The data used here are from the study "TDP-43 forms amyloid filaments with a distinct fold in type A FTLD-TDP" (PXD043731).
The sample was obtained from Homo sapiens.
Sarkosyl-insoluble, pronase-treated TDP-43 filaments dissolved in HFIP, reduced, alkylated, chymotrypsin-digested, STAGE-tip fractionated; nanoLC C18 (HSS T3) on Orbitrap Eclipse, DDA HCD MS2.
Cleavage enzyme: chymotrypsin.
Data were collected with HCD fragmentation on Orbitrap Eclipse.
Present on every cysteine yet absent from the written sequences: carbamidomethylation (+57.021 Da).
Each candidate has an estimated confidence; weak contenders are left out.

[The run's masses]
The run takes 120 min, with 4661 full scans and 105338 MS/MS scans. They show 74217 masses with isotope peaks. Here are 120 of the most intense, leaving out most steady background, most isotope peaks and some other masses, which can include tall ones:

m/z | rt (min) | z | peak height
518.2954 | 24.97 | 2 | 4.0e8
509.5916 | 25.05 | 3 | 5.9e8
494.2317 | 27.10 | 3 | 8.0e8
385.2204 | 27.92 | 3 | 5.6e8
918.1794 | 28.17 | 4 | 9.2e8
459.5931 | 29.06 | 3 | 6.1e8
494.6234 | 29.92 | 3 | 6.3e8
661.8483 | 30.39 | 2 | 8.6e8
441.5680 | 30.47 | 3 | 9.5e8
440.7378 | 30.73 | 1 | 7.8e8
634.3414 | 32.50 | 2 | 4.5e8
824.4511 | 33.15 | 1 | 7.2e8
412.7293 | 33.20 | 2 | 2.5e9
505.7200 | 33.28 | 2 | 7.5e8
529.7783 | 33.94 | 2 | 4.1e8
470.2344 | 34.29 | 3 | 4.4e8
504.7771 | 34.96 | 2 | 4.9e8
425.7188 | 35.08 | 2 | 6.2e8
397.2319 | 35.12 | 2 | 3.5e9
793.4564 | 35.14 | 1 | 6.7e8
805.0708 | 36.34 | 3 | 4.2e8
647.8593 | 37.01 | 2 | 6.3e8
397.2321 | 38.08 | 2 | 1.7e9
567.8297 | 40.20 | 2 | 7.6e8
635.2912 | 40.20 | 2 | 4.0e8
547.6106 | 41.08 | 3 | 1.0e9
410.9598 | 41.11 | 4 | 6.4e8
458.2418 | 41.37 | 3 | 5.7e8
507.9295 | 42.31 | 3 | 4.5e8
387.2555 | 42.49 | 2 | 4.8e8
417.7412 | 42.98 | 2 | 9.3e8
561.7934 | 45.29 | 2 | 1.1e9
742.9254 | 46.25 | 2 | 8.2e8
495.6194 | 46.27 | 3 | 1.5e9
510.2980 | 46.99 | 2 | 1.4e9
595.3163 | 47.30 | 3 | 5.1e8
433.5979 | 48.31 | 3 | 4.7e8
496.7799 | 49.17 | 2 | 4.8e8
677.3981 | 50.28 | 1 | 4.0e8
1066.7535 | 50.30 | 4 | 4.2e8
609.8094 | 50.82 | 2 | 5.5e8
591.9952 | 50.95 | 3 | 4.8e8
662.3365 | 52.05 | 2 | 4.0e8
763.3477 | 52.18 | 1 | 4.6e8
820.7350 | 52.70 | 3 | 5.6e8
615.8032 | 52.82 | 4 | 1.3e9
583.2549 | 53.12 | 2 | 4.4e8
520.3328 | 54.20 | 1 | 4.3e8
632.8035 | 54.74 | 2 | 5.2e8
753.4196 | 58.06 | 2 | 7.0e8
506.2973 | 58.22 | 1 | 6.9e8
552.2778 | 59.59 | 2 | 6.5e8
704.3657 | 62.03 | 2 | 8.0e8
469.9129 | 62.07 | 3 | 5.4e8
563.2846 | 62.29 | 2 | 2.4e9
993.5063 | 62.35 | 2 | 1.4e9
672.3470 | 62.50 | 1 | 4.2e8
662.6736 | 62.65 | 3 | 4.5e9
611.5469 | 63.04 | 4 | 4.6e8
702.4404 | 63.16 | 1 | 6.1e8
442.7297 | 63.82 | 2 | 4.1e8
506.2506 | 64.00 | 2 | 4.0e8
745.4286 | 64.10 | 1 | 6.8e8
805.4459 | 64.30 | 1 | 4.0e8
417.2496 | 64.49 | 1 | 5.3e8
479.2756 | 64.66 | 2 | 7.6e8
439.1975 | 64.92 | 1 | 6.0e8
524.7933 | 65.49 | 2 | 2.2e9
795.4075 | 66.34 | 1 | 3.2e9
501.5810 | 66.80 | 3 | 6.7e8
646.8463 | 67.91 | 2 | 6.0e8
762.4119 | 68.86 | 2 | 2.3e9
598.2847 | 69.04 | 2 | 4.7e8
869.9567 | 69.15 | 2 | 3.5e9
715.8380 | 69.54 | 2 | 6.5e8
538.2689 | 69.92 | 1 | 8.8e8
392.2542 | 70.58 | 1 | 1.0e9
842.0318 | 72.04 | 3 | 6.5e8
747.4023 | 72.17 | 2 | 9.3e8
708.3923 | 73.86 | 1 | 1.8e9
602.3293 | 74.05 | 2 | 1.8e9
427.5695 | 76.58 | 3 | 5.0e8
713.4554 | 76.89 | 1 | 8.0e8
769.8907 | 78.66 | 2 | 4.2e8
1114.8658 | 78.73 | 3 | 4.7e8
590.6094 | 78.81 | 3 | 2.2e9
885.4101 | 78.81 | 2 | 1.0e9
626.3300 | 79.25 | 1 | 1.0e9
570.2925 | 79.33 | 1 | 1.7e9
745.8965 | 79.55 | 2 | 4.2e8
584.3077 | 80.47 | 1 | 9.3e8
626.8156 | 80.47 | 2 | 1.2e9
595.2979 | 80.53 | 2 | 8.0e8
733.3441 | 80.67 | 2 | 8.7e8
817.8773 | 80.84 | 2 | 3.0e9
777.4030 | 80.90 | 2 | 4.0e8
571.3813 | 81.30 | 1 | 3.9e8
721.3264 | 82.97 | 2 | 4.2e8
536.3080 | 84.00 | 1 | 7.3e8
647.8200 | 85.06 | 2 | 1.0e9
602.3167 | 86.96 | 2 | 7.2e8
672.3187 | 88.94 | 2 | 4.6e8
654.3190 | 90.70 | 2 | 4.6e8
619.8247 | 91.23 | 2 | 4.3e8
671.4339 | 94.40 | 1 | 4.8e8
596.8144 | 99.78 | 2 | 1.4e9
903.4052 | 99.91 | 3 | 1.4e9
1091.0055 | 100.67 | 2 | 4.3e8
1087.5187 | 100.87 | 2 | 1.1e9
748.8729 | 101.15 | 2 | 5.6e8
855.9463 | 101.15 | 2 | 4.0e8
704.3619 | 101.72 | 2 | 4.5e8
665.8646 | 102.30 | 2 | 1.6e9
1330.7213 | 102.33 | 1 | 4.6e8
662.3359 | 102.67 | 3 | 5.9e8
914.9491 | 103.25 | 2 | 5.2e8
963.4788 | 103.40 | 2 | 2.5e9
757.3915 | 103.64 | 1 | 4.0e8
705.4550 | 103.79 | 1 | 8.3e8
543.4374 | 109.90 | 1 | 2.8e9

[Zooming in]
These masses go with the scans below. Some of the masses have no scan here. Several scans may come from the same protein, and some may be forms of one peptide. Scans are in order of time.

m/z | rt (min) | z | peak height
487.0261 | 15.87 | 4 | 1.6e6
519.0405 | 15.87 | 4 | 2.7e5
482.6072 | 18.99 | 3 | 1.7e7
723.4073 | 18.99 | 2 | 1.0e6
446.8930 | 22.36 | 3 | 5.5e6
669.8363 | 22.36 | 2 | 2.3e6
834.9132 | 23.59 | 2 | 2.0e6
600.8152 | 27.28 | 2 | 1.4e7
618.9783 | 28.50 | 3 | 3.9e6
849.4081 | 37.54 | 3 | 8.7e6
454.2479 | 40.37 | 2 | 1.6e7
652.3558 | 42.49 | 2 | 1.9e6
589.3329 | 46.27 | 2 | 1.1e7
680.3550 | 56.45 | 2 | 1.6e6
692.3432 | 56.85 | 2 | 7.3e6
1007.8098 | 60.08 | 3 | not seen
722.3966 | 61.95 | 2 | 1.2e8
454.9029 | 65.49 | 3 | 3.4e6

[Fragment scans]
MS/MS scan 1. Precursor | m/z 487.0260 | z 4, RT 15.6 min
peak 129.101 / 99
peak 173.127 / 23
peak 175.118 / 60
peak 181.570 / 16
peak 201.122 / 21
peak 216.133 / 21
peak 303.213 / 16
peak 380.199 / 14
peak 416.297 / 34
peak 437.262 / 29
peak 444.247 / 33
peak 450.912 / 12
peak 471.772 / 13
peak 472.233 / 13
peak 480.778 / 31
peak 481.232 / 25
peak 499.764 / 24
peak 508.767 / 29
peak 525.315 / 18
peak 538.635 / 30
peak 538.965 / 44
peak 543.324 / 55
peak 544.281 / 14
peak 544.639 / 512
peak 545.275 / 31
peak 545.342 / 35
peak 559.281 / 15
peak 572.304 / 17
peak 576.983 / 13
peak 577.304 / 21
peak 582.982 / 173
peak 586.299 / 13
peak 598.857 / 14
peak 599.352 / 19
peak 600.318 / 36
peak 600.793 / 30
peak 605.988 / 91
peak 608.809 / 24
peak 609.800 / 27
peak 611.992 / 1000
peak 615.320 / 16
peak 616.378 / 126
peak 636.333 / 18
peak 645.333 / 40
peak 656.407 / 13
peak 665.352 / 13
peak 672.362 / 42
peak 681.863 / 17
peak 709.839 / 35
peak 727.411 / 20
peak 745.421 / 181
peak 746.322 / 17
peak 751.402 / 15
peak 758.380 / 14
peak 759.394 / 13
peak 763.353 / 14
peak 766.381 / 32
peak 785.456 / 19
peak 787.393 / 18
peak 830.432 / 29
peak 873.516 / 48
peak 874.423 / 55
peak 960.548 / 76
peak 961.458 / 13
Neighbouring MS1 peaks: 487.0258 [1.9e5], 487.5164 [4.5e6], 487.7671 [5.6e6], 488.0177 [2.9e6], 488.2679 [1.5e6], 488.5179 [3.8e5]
Peak identities: 645.333 -> y10^2, 543.324 -> b5, 656.407 -> b6, 785.456 -> b7, 129.101 -> y1-18, 572.304 -> y9-17^2, 636.333 -> y10-18^2, 525.315 -> b5-18
Proposed sequence: RVISSIEQKTERNEKK 0.60

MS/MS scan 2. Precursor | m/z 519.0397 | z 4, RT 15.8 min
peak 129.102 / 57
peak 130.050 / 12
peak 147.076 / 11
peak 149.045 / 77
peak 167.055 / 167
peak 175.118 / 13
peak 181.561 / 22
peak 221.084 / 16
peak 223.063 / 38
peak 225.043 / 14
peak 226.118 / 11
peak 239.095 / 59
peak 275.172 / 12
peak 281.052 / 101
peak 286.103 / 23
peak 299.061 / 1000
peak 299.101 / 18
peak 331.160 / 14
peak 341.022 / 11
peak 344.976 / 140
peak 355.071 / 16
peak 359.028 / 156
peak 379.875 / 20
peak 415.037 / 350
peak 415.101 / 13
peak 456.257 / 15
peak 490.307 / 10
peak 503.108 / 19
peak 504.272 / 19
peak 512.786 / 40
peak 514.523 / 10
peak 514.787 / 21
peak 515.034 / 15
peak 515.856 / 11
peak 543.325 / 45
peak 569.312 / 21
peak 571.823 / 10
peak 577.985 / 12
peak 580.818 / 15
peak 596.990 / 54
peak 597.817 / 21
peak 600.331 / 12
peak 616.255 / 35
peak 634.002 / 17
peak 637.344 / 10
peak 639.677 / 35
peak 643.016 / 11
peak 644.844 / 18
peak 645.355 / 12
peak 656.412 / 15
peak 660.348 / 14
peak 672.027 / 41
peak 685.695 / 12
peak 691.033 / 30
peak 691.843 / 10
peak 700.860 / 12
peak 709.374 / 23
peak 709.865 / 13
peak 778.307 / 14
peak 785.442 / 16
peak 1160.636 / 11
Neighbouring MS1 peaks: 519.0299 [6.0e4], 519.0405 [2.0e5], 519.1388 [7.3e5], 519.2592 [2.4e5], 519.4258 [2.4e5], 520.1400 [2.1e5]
Peak identities: 147.076 -> y1, 275.172 -> y2, 1160.636 -> y9, 580.818 -> y9^2, 644.844 -> y10^2, 709.374 -> y11^2, 639.677 -> y16^3, 543.325 -> b5, 656.412 -> b6, 785.442 -> b7, 571.823 -> b10^2, 600.331 -> b15^3, 643.016 -> b16^3, 130.050 -> y1-17, 700.860 -> y11-17^2, 512.786 -> b9-17^2, 514.787 -> precursor-17^4, 515.034 -> precursor-17^4 isotope
Proposed sequence: RVISSIEQKTERNEKKQ 0.90

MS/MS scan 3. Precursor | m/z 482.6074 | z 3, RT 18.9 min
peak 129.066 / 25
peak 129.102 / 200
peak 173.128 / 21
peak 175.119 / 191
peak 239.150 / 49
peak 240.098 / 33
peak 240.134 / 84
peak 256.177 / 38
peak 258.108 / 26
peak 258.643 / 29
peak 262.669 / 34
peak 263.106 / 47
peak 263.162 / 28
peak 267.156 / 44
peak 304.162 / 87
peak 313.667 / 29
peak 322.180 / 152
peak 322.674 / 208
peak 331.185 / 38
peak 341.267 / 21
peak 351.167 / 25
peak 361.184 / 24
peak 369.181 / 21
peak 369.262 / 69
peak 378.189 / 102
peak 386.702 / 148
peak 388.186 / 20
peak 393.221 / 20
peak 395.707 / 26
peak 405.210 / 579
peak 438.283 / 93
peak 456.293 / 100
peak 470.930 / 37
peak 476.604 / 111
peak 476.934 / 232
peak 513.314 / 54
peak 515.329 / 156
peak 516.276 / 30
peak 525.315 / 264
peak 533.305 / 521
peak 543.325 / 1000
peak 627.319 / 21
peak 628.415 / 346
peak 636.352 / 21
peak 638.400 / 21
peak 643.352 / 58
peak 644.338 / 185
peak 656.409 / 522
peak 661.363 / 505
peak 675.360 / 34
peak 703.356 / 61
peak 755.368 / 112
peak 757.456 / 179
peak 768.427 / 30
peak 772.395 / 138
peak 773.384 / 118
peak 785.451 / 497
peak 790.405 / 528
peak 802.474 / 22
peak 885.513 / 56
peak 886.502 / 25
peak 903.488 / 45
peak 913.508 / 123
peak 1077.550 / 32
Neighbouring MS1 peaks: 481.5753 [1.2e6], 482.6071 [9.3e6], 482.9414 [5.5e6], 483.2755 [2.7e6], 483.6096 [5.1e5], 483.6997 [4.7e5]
Compared with scan 2, the neutral mass is about 627.33 Da lighter. The peaks in common include that scan's b5, b6 and b7. Moved by the same mass, divided by the ion's charge: that scan's y9 to 533.305 (y4 here), y9^2 to 267.156 (y4^2 here), y10^2 to 331.185 (y5^2 here), y11^2 to 395.707 (y6^2 here).
Peak identities: 175.119 -> y1, 304.162 -> y2, 405.210 -> y3, 533.305 -> y4, 267.156 -> y4^2, 661.363 -> y5, 331.185 -> y5^2, 790.405 -> y6, 395.707 -> y6^2, 903.488 -> y7, 1077.550 -> y9, 256.177 -> b2, 369.262 -> b3, 456.293 -> b4, 543.325 -> b5, 656.409 -> b6, 785.451 -> b7, 913.508 -> b8, 636.352 -> b11^2, 388.186 -> y3-17, 516.276 -> y4-17, 258.643 -> y4-17^2, 643.352 -> y5-18, 644.338 -> y5-17, 322.180 -> y5-18^2, 322.674 -> y5-17^2, 772.395 -> y6-18, 773.384 -> y6-17, 386.702 -> y6-18^2, 239.150 -> b2-17, 438.283 -> b4-18, 525.315 -> b5-18, 263.162 -> b5-18^2, 638.400 -> b6-18, 768.427 -> b7-17, 341.267 -> a3, 515.329 -> a5, 628.415 -> a6, 757.456 -> a7, 885.513 -> a8, 476.604 -> precursor-18^3, 476.934 -> precursor-17^3, 240.098 -> EQ-18 internal, 258.108 -> EQ internal
Proposed sequence: RVISSIEQKTER 0.99

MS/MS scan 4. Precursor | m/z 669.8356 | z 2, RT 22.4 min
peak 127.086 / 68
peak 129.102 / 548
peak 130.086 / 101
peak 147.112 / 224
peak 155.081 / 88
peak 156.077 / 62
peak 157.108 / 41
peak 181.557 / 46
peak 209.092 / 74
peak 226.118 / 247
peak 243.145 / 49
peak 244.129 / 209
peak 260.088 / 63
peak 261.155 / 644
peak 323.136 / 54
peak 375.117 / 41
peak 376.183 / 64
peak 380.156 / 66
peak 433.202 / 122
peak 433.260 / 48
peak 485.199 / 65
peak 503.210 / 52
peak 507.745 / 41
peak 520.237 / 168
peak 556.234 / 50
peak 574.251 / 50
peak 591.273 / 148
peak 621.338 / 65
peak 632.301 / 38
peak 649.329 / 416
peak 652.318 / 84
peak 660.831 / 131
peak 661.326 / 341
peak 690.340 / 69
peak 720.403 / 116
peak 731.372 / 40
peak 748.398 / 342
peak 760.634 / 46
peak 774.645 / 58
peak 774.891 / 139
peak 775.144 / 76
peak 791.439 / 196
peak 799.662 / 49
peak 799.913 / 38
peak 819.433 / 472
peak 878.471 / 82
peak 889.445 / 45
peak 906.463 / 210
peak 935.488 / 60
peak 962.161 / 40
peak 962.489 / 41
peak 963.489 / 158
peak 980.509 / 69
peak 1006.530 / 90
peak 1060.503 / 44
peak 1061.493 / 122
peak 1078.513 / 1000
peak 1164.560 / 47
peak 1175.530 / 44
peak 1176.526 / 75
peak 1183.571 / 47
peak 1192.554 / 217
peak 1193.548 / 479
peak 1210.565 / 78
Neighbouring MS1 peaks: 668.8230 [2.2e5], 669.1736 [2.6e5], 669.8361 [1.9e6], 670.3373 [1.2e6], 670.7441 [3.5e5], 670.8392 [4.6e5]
Peak identities: 147.112 -> y1, 261.155 -> y2, 376.183 -> y3, 433.202 -> y4, 520.237 -> y5, 591.273 -> y6, 690.340 -> y7, 433.260 -> b3, 649.329 -> b5, 748.398 -> b6, 819.433 -> b7, 906.463 -> b8, 963.489 -> b9, 1078.513 -> b10, 1192.554 -> b11, 129.102 -> y1-18, 130.086 -> y1-17, 243.145 -> y2-18, 244.129 -> y2-17, 503.210 -> y5-17, 574.251 -> y6-17, 1164.560 -> y11-18, 632.301 -> b5-17, 731.372 -> b6-17, 889.445 -> b8-17, 1060.503 -> b10-18, 1061.493 -> b10-17, 1175.530 -> b11-17, 621.338 -> a5, 720.403 -> a6, 791.439 -> a7, 878.471 -> a8, 935.488 -> a9, 660.831 -> precursor-18^2, 661.326 -> precursor-17^2, 260.088 -> SGD internal
Proposed sequence: RYLSEVASGDNK 0.99

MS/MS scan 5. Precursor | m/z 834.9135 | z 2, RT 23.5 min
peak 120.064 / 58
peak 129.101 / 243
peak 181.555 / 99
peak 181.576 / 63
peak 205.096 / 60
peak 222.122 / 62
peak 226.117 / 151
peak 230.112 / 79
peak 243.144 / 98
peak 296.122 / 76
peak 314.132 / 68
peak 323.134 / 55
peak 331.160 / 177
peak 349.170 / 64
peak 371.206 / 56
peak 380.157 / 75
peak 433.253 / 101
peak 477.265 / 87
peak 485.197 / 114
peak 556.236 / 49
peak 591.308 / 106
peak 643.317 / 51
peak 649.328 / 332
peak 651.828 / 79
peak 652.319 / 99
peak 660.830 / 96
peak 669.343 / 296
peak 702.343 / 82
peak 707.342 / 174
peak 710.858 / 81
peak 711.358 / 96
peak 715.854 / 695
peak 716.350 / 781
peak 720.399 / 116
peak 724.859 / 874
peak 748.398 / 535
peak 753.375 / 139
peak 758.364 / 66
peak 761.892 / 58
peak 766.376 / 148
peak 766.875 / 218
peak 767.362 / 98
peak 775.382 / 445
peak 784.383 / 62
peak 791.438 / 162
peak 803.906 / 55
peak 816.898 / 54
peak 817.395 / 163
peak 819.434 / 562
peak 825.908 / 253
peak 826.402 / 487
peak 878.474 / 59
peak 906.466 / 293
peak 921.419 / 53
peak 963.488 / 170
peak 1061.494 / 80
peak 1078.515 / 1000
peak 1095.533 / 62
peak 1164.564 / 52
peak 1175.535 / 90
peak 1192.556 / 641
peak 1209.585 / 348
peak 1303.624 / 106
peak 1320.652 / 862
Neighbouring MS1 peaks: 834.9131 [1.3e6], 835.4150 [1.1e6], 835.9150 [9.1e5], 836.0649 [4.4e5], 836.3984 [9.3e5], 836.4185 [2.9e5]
Relative to scan 4, the neutral mass is about 330.16 Da heavier. Shared peaks include scan 4's b3, b5, b6, b7, b8, b9, b10 and b11. Moved by the same mass: that scan's y1 to 477.265 (y4 here), y2 to 591.308 (y5 here), y6 to 921.419 (y9 here).
Peak identities: 120.064 -> y1, 349.170 -> y3, 477.265 -> y4, 591.308 -> y5, 921.419 -> y9, 433.253 -> b3, 649.328 -> b5, 748.398 -> b6, 819.434 -> b7, 906.466 -> b8, 963.488 -> b9, 1078.515 -> b10, 1192.556 -> b11, 1320.652 -> b12, 660.830 -> b12^2, 724.859 -> b13^2, 775.382 -> b14^2, 331.160 -> y3-18, 1061.494 -> b10-17, 1175.535 -> b11-17, 1303.624 -> b12-17, 651.828 -> b12-18^2, 652.319 -> b12-17^2, 715.854 -> b13-18^2, 716.350 -> b13-17^2, 766.376 -> b14-18^2, 766.875 -> b14-17^2, 720.399 -> a6, 791.438 -> a7, 878.474 -> a8, 1164.564 -> a11, 825.908 -> precursor-18^2, 826.402 -> precursor-17^2, 230.112 -> QT internal, 243.144 -> NK internal, 371.206 -> NKQ internal
Proposed sequence: RYLSEVASGDNKQTT 0.99

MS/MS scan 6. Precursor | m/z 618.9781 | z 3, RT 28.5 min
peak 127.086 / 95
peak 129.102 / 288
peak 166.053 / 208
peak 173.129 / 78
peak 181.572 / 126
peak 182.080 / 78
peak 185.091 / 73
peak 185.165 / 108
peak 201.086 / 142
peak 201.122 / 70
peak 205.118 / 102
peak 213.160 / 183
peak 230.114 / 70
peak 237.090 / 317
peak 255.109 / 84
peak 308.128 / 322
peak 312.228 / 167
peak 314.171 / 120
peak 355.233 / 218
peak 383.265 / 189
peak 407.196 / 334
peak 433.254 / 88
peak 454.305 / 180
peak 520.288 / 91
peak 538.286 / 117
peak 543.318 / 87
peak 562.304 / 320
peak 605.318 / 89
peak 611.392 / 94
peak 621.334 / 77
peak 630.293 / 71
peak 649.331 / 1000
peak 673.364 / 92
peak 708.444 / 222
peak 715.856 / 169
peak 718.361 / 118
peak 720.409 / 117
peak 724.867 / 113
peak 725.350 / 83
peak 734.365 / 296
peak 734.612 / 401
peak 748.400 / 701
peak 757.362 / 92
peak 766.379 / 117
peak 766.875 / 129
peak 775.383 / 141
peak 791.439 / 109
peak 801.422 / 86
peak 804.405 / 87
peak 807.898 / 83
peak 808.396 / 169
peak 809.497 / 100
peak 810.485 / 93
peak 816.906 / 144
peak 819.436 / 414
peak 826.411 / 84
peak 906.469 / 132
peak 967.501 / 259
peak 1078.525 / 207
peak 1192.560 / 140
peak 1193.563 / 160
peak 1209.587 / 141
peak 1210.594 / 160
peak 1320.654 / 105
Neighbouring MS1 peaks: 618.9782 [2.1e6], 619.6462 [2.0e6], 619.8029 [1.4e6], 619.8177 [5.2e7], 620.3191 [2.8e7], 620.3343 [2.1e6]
Against scan 5, this peptide measures about 186.10 Da heavier. Recurring here: scan 5's b6, b7, b8, b10, b11, b12, b13^2 and b14^2.
Peak identities: 205.118 -> y2, 433.254 -> b3, 520.288 -> b4, 649.331 -> b5, 748.400 -> b6, 819.436 -> b7, 906.469 -> b8, 1078.525 -> b10, 1192.560 -> b11, 1320.654 -> b12, 724.867 -> b13^2, 775.383 -> b14^2, 801.422 -> b7-18, 715.856 -> b13-18^2, 766.379 -> b14-18^2, 766.875 -> b14-17^2, 816.906 -> b15-18^2, 621.334 -> a5, 720.409 -> a6, 791.439 -> a7, 1193.563 -> b11 isotope
Proposed sequence: RYLSEVASGDNKQTTVS 0.99

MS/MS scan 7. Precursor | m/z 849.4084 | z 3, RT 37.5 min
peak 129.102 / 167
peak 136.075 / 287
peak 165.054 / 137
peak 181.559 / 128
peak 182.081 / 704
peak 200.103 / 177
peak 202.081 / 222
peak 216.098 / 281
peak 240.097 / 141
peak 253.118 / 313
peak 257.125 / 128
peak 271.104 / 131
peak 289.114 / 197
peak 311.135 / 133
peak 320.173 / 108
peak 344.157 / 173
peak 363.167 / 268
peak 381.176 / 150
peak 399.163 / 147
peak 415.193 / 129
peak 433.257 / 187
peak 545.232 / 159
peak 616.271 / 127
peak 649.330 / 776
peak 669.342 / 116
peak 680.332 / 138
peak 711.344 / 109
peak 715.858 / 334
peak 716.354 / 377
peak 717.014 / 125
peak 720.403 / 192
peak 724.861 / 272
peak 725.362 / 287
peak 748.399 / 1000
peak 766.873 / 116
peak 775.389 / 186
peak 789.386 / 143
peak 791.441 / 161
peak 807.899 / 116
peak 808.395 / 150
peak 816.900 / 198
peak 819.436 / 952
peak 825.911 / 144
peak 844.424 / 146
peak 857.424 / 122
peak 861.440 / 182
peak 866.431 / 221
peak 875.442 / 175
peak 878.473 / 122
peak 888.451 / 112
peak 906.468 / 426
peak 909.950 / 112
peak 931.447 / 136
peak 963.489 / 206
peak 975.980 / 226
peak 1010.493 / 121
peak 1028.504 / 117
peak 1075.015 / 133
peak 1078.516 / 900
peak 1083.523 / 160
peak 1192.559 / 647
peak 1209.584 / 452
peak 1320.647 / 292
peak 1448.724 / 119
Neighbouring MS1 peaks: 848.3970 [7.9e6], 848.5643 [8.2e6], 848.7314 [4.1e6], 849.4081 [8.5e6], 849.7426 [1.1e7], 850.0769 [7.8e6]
Relative to scan 6, the neutral mass is about 691.29 Da heavier. Shared peaks include that scan's b6, b7, b8, b10, b11, b12, b13^2 and b14^2.
Peak identities: 182.081 -> y1, 253.118 -> y2, 381.176 -> y3, 320.173 -> b2, 433.257 -> b3, 649.330 -> b5, 748.399 -> b6, 819.436 -> b7, 906.468 -> b8, 963.489 -> b9, 1078.516 -> b10, 1192.559 -> b11, 1320.647 -> b12, 1448.724 -> b13, 724.861 -> b13^2, 775.389 -> b14^2, 825.911 -> b15^2, 875.442 -> b16^2, 975.980 -> b18^2, 1083.523 -> b20^2, 363.167 -> y3-18, 888.451 -> b8-18, 715.858 -> b13-18^2, 716.354 -> b13-17^2, 766.873 -> b14-17^2, 816.900 -> b15-18^2, 866.431 -> b16-18^2, 909.950 -> b17-18^2, 1010.493 -> b19-18^2, 1075.015 -> b20-17^2, 720.403 -> a6, 791.441 -> a7, 878.473 -> a8, 200.103 -> QA internal, 202.081 -> SN internal, 216.098 -> SQ internal, 257.125 -> QQ internal, 271.104 -> SNS-18 internal, 289.114 -> SNS internal, 344.157 -> SQQ internal, 415.193 -> GDNK internal, 136.075 -> immonium Y, 725.362 -> b13^2 isotope
Proposed sequence: RYLSEVASGDNKQTTVSNSQQAY 0.99

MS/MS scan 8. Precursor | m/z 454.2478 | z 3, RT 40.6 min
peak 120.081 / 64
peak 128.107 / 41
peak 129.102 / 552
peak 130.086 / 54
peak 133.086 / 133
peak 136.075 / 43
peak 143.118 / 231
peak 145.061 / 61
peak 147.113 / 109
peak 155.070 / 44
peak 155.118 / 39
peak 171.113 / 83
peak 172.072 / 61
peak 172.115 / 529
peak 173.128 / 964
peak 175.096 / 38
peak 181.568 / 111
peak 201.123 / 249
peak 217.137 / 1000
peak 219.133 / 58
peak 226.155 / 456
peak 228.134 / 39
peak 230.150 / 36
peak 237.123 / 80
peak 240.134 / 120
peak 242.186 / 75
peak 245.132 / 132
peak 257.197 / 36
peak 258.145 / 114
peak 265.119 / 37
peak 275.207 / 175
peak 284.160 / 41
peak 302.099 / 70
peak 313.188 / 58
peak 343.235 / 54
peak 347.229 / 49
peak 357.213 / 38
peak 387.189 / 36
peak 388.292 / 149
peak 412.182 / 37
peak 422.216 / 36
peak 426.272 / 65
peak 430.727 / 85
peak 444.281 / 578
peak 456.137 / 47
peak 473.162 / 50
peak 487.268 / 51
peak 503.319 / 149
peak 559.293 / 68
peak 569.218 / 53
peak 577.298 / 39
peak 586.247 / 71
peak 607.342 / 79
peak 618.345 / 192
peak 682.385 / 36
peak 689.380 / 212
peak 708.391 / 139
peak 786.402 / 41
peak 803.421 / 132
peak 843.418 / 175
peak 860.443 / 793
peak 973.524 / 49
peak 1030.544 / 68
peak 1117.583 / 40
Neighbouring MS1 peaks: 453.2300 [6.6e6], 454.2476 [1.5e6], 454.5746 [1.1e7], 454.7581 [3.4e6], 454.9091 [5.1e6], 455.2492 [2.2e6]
Peak identities: no assignments
Proposed sequence: unknown

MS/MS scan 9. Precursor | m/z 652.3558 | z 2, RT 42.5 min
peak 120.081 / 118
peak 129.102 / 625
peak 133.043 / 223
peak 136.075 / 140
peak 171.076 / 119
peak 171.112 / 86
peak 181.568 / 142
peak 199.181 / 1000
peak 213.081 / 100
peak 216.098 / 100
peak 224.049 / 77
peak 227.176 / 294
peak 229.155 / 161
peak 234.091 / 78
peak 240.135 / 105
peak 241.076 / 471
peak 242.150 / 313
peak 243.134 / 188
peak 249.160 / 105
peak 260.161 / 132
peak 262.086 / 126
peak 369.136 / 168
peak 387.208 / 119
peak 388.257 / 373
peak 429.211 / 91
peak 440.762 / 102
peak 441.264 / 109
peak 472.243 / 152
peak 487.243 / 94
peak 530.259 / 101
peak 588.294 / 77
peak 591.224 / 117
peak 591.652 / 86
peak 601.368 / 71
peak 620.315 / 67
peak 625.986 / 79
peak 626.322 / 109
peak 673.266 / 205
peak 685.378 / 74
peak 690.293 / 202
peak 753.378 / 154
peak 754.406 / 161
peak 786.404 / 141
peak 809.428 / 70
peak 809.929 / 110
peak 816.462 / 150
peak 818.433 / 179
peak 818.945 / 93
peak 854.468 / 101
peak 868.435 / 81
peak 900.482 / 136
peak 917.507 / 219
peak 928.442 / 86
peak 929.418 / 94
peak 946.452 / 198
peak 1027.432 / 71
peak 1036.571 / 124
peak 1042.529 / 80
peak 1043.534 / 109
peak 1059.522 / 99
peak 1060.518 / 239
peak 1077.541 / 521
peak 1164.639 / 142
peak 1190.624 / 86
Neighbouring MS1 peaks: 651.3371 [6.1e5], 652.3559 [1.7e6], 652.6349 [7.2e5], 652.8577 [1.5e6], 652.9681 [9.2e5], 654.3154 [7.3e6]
Peak identities: 260.161 -> y2, 388.257 -> y3, 601.368 -> y5, 816.462 -> y7, 917.507 -> y8, 1077.541 -> y9, 1190.624 -> y10, 227.176 -> b2, 387.208 -> b3, 242.150 -> y2-18, 243.134 -> y2-17, 900.482 -> y8-17, 1059.522 -> y9-18, 1060.518 -> y9-17, 199.181 -> a2, 429.211 -> NTNV internal, 133.043 -> immonium C(cam)
Proposed sequence: IICTNTNVKQL 0.99

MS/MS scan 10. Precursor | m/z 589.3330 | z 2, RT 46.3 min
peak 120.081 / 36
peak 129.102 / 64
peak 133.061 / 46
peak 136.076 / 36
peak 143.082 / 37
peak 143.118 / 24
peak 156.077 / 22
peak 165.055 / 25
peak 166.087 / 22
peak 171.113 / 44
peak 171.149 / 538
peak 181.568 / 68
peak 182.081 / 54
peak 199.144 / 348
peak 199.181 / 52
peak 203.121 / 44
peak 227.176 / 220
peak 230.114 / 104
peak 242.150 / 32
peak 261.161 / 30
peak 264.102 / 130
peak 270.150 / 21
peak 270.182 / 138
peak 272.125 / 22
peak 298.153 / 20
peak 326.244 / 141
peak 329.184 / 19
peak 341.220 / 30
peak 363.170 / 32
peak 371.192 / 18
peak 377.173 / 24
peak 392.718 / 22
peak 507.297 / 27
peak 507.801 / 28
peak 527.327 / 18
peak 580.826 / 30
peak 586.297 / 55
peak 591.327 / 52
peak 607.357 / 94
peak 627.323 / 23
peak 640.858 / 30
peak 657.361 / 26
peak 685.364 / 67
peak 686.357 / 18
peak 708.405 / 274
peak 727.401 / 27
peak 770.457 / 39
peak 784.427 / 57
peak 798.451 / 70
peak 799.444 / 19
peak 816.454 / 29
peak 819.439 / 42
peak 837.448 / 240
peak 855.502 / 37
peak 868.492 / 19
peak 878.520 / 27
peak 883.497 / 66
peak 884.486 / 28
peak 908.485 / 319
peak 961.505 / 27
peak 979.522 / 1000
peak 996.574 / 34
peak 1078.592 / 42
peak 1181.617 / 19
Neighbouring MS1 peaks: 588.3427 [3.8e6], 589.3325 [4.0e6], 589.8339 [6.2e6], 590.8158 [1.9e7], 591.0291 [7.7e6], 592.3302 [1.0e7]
Peak identities: 182.081 -> y1, 607.357 -> y5, 708.405 -> y6, 837.448 -> y7, 908.485 -> y8, 979.522 -> y9, 1078.592 -> y10, 199.144 -> b2, 270.182 -> b3, 341.220 -> b4, 784.427 -> b8, 392.718 -> b8^2, 883.497 -> b9, 819.439 -> y7-18, 961.505 -> y9-18, 171.149 -> a2, 855.502 -> a9, 143.082 -> AA internal, 143.118 -> VA-28 internal, 171.113 -> VA internal, 242.150 -> VAA internal, 272.125 -> AAE internal, 371.192 -> VAAE internal, 136.076 -> immonium Y
Proposed sequence: VVAAETGRVIY 0.99

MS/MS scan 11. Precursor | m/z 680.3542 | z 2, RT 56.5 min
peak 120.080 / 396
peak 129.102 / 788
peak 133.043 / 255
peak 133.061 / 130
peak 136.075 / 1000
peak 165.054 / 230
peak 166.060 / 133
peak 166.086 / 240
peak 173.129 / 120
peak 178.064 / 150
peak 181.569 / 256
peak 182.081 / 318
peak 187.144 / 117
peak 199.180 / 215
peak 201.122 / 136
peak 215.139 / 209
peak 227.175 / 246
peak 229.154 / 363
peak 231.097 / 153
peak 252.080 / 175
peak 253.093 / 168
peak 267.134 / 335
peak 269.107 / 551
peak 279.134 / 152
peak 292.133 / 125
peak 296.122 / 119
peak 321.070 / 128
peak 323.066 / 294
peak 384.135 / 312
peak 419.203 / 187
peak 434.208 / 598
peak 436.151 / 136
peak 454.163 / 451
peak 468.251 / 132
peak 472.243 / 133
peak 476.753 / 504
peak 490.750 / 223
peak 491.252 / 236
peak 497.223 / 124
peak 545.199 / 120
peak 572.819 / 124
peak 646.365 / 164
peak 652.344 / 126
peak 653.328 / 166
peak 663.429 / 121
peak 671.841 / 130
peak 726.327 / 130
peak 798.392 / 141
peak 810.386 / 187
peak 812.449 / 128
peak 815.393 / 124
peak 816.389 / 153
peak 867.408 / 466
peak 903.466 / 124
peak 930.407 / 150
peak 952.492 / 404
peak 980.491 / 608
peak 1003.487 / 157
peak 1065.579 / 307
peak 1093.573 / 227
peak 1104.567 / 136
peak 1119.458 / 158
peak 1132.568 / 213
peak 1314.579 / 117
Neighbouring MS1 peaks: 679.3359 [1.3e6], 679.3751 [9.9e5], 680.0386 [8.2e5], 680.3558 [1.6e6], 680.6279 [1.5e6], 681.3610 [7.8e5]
Peak identities: 166.086 -> y1, 267.134 -> y2, 1003.487 -> y9, 201.122 -> b2, 810.386 -> b7, 867.408 -> b8, 434.208 -> b8^2, 980.491 -> b9, 490.750 -> b9^2, 1093.573 -> b10, 173.129 -> a2, 952.492 -> a9, 1065.579 -> a10, 671.841 -> precursor-17^2, 120.080 -> immonium F, 491.252 -> b9^2 isotope
Proposed sequence: LSRHNSDGIITF 0.98

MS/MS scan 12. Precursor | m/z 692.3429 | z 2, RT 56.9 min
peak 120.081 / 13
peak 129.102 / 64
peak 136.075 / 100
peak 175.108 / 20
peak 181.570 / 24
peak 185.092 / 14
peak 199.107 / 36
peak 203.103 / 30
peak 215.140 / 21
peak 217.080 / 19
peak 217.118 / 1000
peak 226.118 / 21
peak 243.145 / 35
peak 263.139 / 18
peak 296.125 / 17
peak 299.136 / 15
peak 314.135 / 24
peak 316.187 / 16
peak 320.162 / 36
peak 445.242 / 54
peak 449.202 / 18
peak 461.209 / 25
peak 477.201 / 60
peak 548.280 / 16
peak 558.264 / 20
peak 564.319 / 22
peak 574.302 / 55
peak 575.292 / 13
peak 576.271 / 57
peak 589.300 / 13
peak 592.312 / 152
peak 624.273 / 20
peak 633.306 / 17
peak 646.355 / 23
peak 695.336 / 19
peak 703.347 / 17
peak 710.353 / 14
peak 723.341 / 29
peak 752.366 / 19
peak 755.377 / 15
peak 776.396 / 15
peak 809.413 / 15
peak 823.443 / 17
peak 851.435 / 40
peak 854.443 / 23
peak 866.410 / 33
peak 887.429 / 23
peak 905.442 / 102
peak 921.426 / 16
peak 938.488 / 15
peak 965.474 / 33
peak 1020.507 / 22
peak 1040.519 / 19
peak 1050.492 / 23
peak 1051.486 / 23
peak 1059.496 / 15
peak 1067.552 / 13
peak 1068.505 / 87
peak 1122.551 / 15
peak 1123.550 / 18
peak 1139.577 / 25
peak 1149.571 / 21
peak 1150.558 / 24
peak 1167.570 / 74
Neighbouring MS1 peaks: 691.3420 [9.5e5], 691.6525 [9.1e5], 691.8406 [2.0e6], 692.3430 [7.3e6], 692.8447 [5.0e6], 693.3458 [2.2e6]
Peak identities: 217.118 -> y2, 316.187 -> y3, 695.336 -> y6, 1067.552 -> y9, 203.103 -> b2, 445.242 -> b4, 592.312 -> b5, 776.396 -> b7, 905.442 -> b8, 1068.505 -> b9, 1167.570 -> b10, 199.107 -> y2-18, 921.426 -> y8-18, 633.306 -> y11-17^2, 185.092 -> b2-18, 299.136 -> b3-18, 574.302 -> b5-18, 575.292 -> b5-17, 887.429 -> b8-18, 1050.492 -> b9-18, 1051.486 -> b9-17, 1149.571 -> b10-18, 1150.558 -> b10-17, 175.108 -> a2, 564.319 -> a5, 1139.577 -> a10, 243.145 -> NK internal, 263.139 -> YV internal, 296.125 -> PSE-18 internal, 314.135 -> PSE internal, 477.201 -> PSEY internal, 576.271 -> PSEYV internal, 120.081 -> immonium F, 136.075 -> immonium Y
Proposed sequence: TTNKFPSEYVPT 0.99

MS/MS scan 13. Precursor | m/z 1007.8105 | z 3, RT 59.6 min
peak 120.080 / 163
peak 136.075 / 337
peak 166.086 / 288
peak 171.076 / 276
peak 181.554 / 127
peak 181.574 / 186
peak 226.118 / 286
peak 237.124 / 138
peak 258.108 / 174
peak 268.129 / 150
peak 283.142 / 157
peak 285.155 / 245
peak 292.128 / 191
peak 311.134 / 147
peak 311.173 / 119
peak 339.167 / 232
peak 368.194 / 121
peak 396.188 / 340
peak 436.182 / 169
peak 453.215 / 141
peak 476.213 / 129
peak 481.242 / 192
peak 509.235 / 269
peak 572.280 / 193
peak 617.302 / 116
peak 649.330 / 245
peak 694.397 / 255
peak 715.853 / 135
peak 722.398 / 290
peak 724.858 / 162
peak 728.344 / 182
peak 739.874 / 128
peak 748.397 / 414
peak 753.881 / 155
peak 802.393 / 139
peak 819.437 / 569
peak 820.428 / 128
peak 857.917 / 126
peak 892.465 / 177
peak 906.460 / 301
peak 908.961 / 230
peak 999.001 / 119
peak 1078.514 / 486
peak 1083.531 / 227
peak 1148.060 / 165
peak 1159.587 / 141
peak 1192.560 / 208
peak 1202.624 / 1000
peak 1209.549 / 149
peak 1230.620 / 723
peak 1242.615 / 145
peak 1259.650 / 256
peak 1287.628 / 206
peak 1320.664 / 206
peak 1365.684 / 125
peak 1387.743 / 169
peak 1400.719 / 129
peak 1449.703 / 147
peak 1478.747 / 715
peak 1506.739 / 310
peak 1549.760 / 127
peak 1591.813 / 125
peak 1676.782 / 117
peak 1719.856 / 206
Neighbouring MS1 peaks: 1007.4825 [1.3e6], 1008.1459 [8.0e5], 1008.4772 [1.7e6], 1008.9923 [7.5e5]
Relative to scan 7, this peptide measures about 475.21 Da heavier. The peaks in common include that scan's b6, b7, b8, b10, b11, b12, b13^2 and b20^2.
Peak identities: 166.086 -> y1, 237.124 -> y2, 649.330 -> b5, 748.397 -> b6, 819.437 -> b7, 906.460 -> b8, 1078.514 -> b10, 1192.560 -> b11, 1320.664 -> b12, 724.858 -> b13^2, 1549.760 -> b14, 1083.531 -> b20^2, 476.213 -> y4-18, 715.853 -> b13-18^2, 120.080 -> immonium F, 136.075 -> immonium Y
Proposed sequence: RYLSEVASGDNKQTTVSNSQQAYQEAF 0.90

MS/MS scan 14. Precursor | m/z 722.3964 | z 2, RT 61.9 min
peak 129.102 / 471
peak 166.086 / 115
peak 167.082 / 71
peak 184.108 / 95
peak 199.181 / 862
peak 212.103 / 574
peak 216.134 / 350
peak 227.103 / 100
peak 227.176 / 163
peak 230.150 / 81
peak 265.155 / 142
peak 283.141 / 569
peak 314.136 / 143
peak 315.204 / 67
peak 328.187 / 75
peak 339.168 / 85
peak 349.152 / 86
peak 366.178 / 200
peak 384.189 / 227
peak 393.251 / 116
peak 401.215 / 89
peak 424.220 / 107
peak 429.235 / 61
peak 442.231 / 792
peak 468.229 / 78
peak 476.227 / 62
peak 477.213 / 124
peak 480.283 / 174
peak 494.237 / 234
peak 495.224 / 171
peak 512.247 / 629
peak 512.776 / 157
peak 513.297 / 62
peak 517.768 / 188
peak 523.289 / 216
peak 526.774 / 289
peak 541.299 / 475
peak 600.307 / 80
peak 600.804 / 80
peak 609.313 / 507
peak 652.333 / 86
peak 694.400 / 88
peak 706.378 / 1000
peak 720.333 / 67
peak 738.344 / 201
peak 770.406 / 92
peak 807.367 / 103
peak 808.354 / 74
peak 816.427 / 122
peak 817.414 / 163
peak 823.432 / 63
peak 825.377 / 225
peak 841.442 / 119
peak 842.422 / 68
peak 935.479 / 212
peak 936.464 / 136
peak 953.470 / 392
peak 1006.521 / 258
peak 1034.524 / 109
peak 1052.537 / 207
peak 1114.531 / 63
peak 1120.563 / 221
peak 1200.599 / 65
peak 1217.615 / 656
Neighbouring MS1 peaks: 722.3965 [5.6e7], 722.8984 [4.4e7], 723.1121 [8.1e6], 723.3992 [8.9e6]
Peak identities: 166.086 -> y1, 265.155 -> y2, 393.251 -> y3, 480.283 -> y4, 706.378 -> y6, 935.479 -> y8, 1006.521 -> y9, 1120.563 -> y10, 1217.615 -> y11, 227.176 -> b2, 816.427 -> y7-18, 817.414 -> y7-17, 1200.599 -> y11-17, 600.307 -> y11-18^2, 600.804 -> y11-17^2, 1034.524 -> b10-17, 199.181 -> a2, 283.141 -> PNA internal, 314.136 -> PES internal, 315.204 -> SKV internal, 384.189 -> PNAT internal, 442.231 -> PESK internal, 512.247 -> PNATQ internal, 541.299 -> PESKV internal
Proposed sequence: LIPNATQPESKVF 0.99

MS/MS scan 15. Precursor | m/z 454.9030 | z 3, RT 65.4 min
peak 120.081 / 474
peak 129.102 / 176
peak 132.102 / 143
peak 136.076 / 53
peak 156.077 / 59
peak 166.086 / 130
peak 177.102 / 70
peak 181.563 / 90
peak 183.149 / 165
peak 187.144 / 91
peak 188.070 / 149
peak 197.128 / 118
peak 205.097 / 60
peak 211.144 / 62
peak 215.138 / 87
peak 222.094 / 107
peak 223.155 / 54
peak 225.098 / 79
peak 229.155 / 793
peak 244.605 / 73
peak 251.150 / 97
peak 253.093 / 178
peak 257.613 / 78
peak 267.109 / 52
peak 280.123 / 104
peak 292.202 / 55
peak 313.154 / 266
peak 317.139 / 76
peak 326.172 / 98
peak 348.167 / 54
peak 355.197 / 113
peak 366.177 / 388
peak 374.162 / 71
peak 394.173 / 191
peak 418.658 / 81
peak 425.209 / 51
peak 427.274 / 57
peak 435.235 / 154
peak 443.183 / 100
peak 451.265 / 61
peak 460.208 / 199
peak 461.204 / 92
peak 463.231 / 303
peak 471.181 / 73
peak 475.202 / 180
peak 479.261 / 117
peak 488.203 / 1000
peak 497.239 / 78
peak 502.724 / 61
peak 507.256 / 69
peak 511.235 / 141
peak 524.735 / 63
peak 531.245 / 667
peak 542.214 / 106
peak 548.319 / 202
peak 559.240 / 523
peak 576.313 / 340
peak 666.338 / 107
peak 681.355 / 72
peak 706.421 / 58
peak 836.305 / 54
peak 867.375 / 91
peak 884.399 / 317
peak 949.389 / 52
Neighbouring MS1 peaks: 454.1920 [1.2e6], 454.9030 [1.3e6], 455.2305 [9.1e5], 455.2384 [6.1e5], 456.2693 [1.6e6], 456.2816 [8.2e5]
Peak identities: 132.102 -> y1, 229.155 -> y2, 317.139 -> b2, 374.162 -> b3, 488.203 -> b4, 244.605 -> b4^2, 559.240 -> b5, 280.123 -> b5^2, 884.399 -> b8, 511.235 -> b9^2, 211.144 -> y2-18, 576.313 -> y5-18, 471.181 -> b4-17, 542.214 -> b5-17, 867.375 -> b8-17, 502.724 -> b9-17^2, 460.208 -> a4, 531.245 -> a5, 326.172 -> PLD internal, 366.177 -> LDH internal, 463.231 -> PLDH internal, 479.261 -> LDHL internal
Proposed sequence: RCGNAPLDHLPL 0.99

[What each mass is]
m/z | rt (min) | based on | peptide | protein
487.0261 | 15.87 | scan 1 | RVISSIEQKTERNEKK (uncertain) | YWHAB, if the peptide is right
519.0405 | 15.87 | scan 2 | RVISSIEQKTERNEKKQ | YWHAB
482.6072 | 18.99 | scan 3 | RVISSIEQKTER | YWHAB
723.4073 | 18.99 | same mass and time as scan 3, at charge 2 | RVISSIEQKTER | YWHAB
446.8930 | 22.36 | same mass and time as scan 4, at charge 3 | RYLSEVASGDNK | YWHAB
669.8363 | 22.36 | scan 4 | RYLSEVASGDNK | YWHAB
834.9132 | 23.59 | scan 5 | RYLSEVASGDNKQTT | YWHAB
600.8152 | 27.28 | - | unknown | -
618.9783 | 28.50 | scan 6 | RYLSEVASGDNKQTTVS | YWHAB
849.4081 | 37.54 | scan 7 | RYLSEVASGDNKQTTVSNSQQAY | YWHAB
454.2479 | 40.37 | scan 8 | unknown | -
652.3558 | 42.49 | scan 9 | IICTNTNVKQL | ARNT2
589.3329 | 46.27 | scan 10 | VVAAETGRVIY | ARNT2
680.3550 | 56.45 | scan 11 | LSRHNSDGIITF | ARNT2
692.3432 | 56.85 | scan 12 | TTNKFPSEYVPT | CDC42
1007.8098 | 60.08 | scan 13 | RYLSEVASGDNKQTTVSNSQQAYQEAF | YWHAB
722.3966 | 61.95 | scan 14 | LIPNATQPESKVF | YWHAB
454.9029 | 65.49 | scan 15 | RCGNAPLDHLPL | ARNT2

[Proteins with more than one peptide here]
- Scans 2, 3, 4, 5, 6, 7, 13 and 14: 8 peptides of 14-3-3 protein beta/alpha (YWHAB, P31946). These scans cover residues 62-78, 107-119 and 129-155 of its 246 residues. Scan 1 may belong here too.
- Scans 9, 10, 11 and 15: 4 peptides of Aryl hydrocarbon receptor nuclear translocator 2 (ARNT2, Q9HBZ2). These scans cover residues 152-162, 242-253, 338-349 and 431-441 of its 717 residues.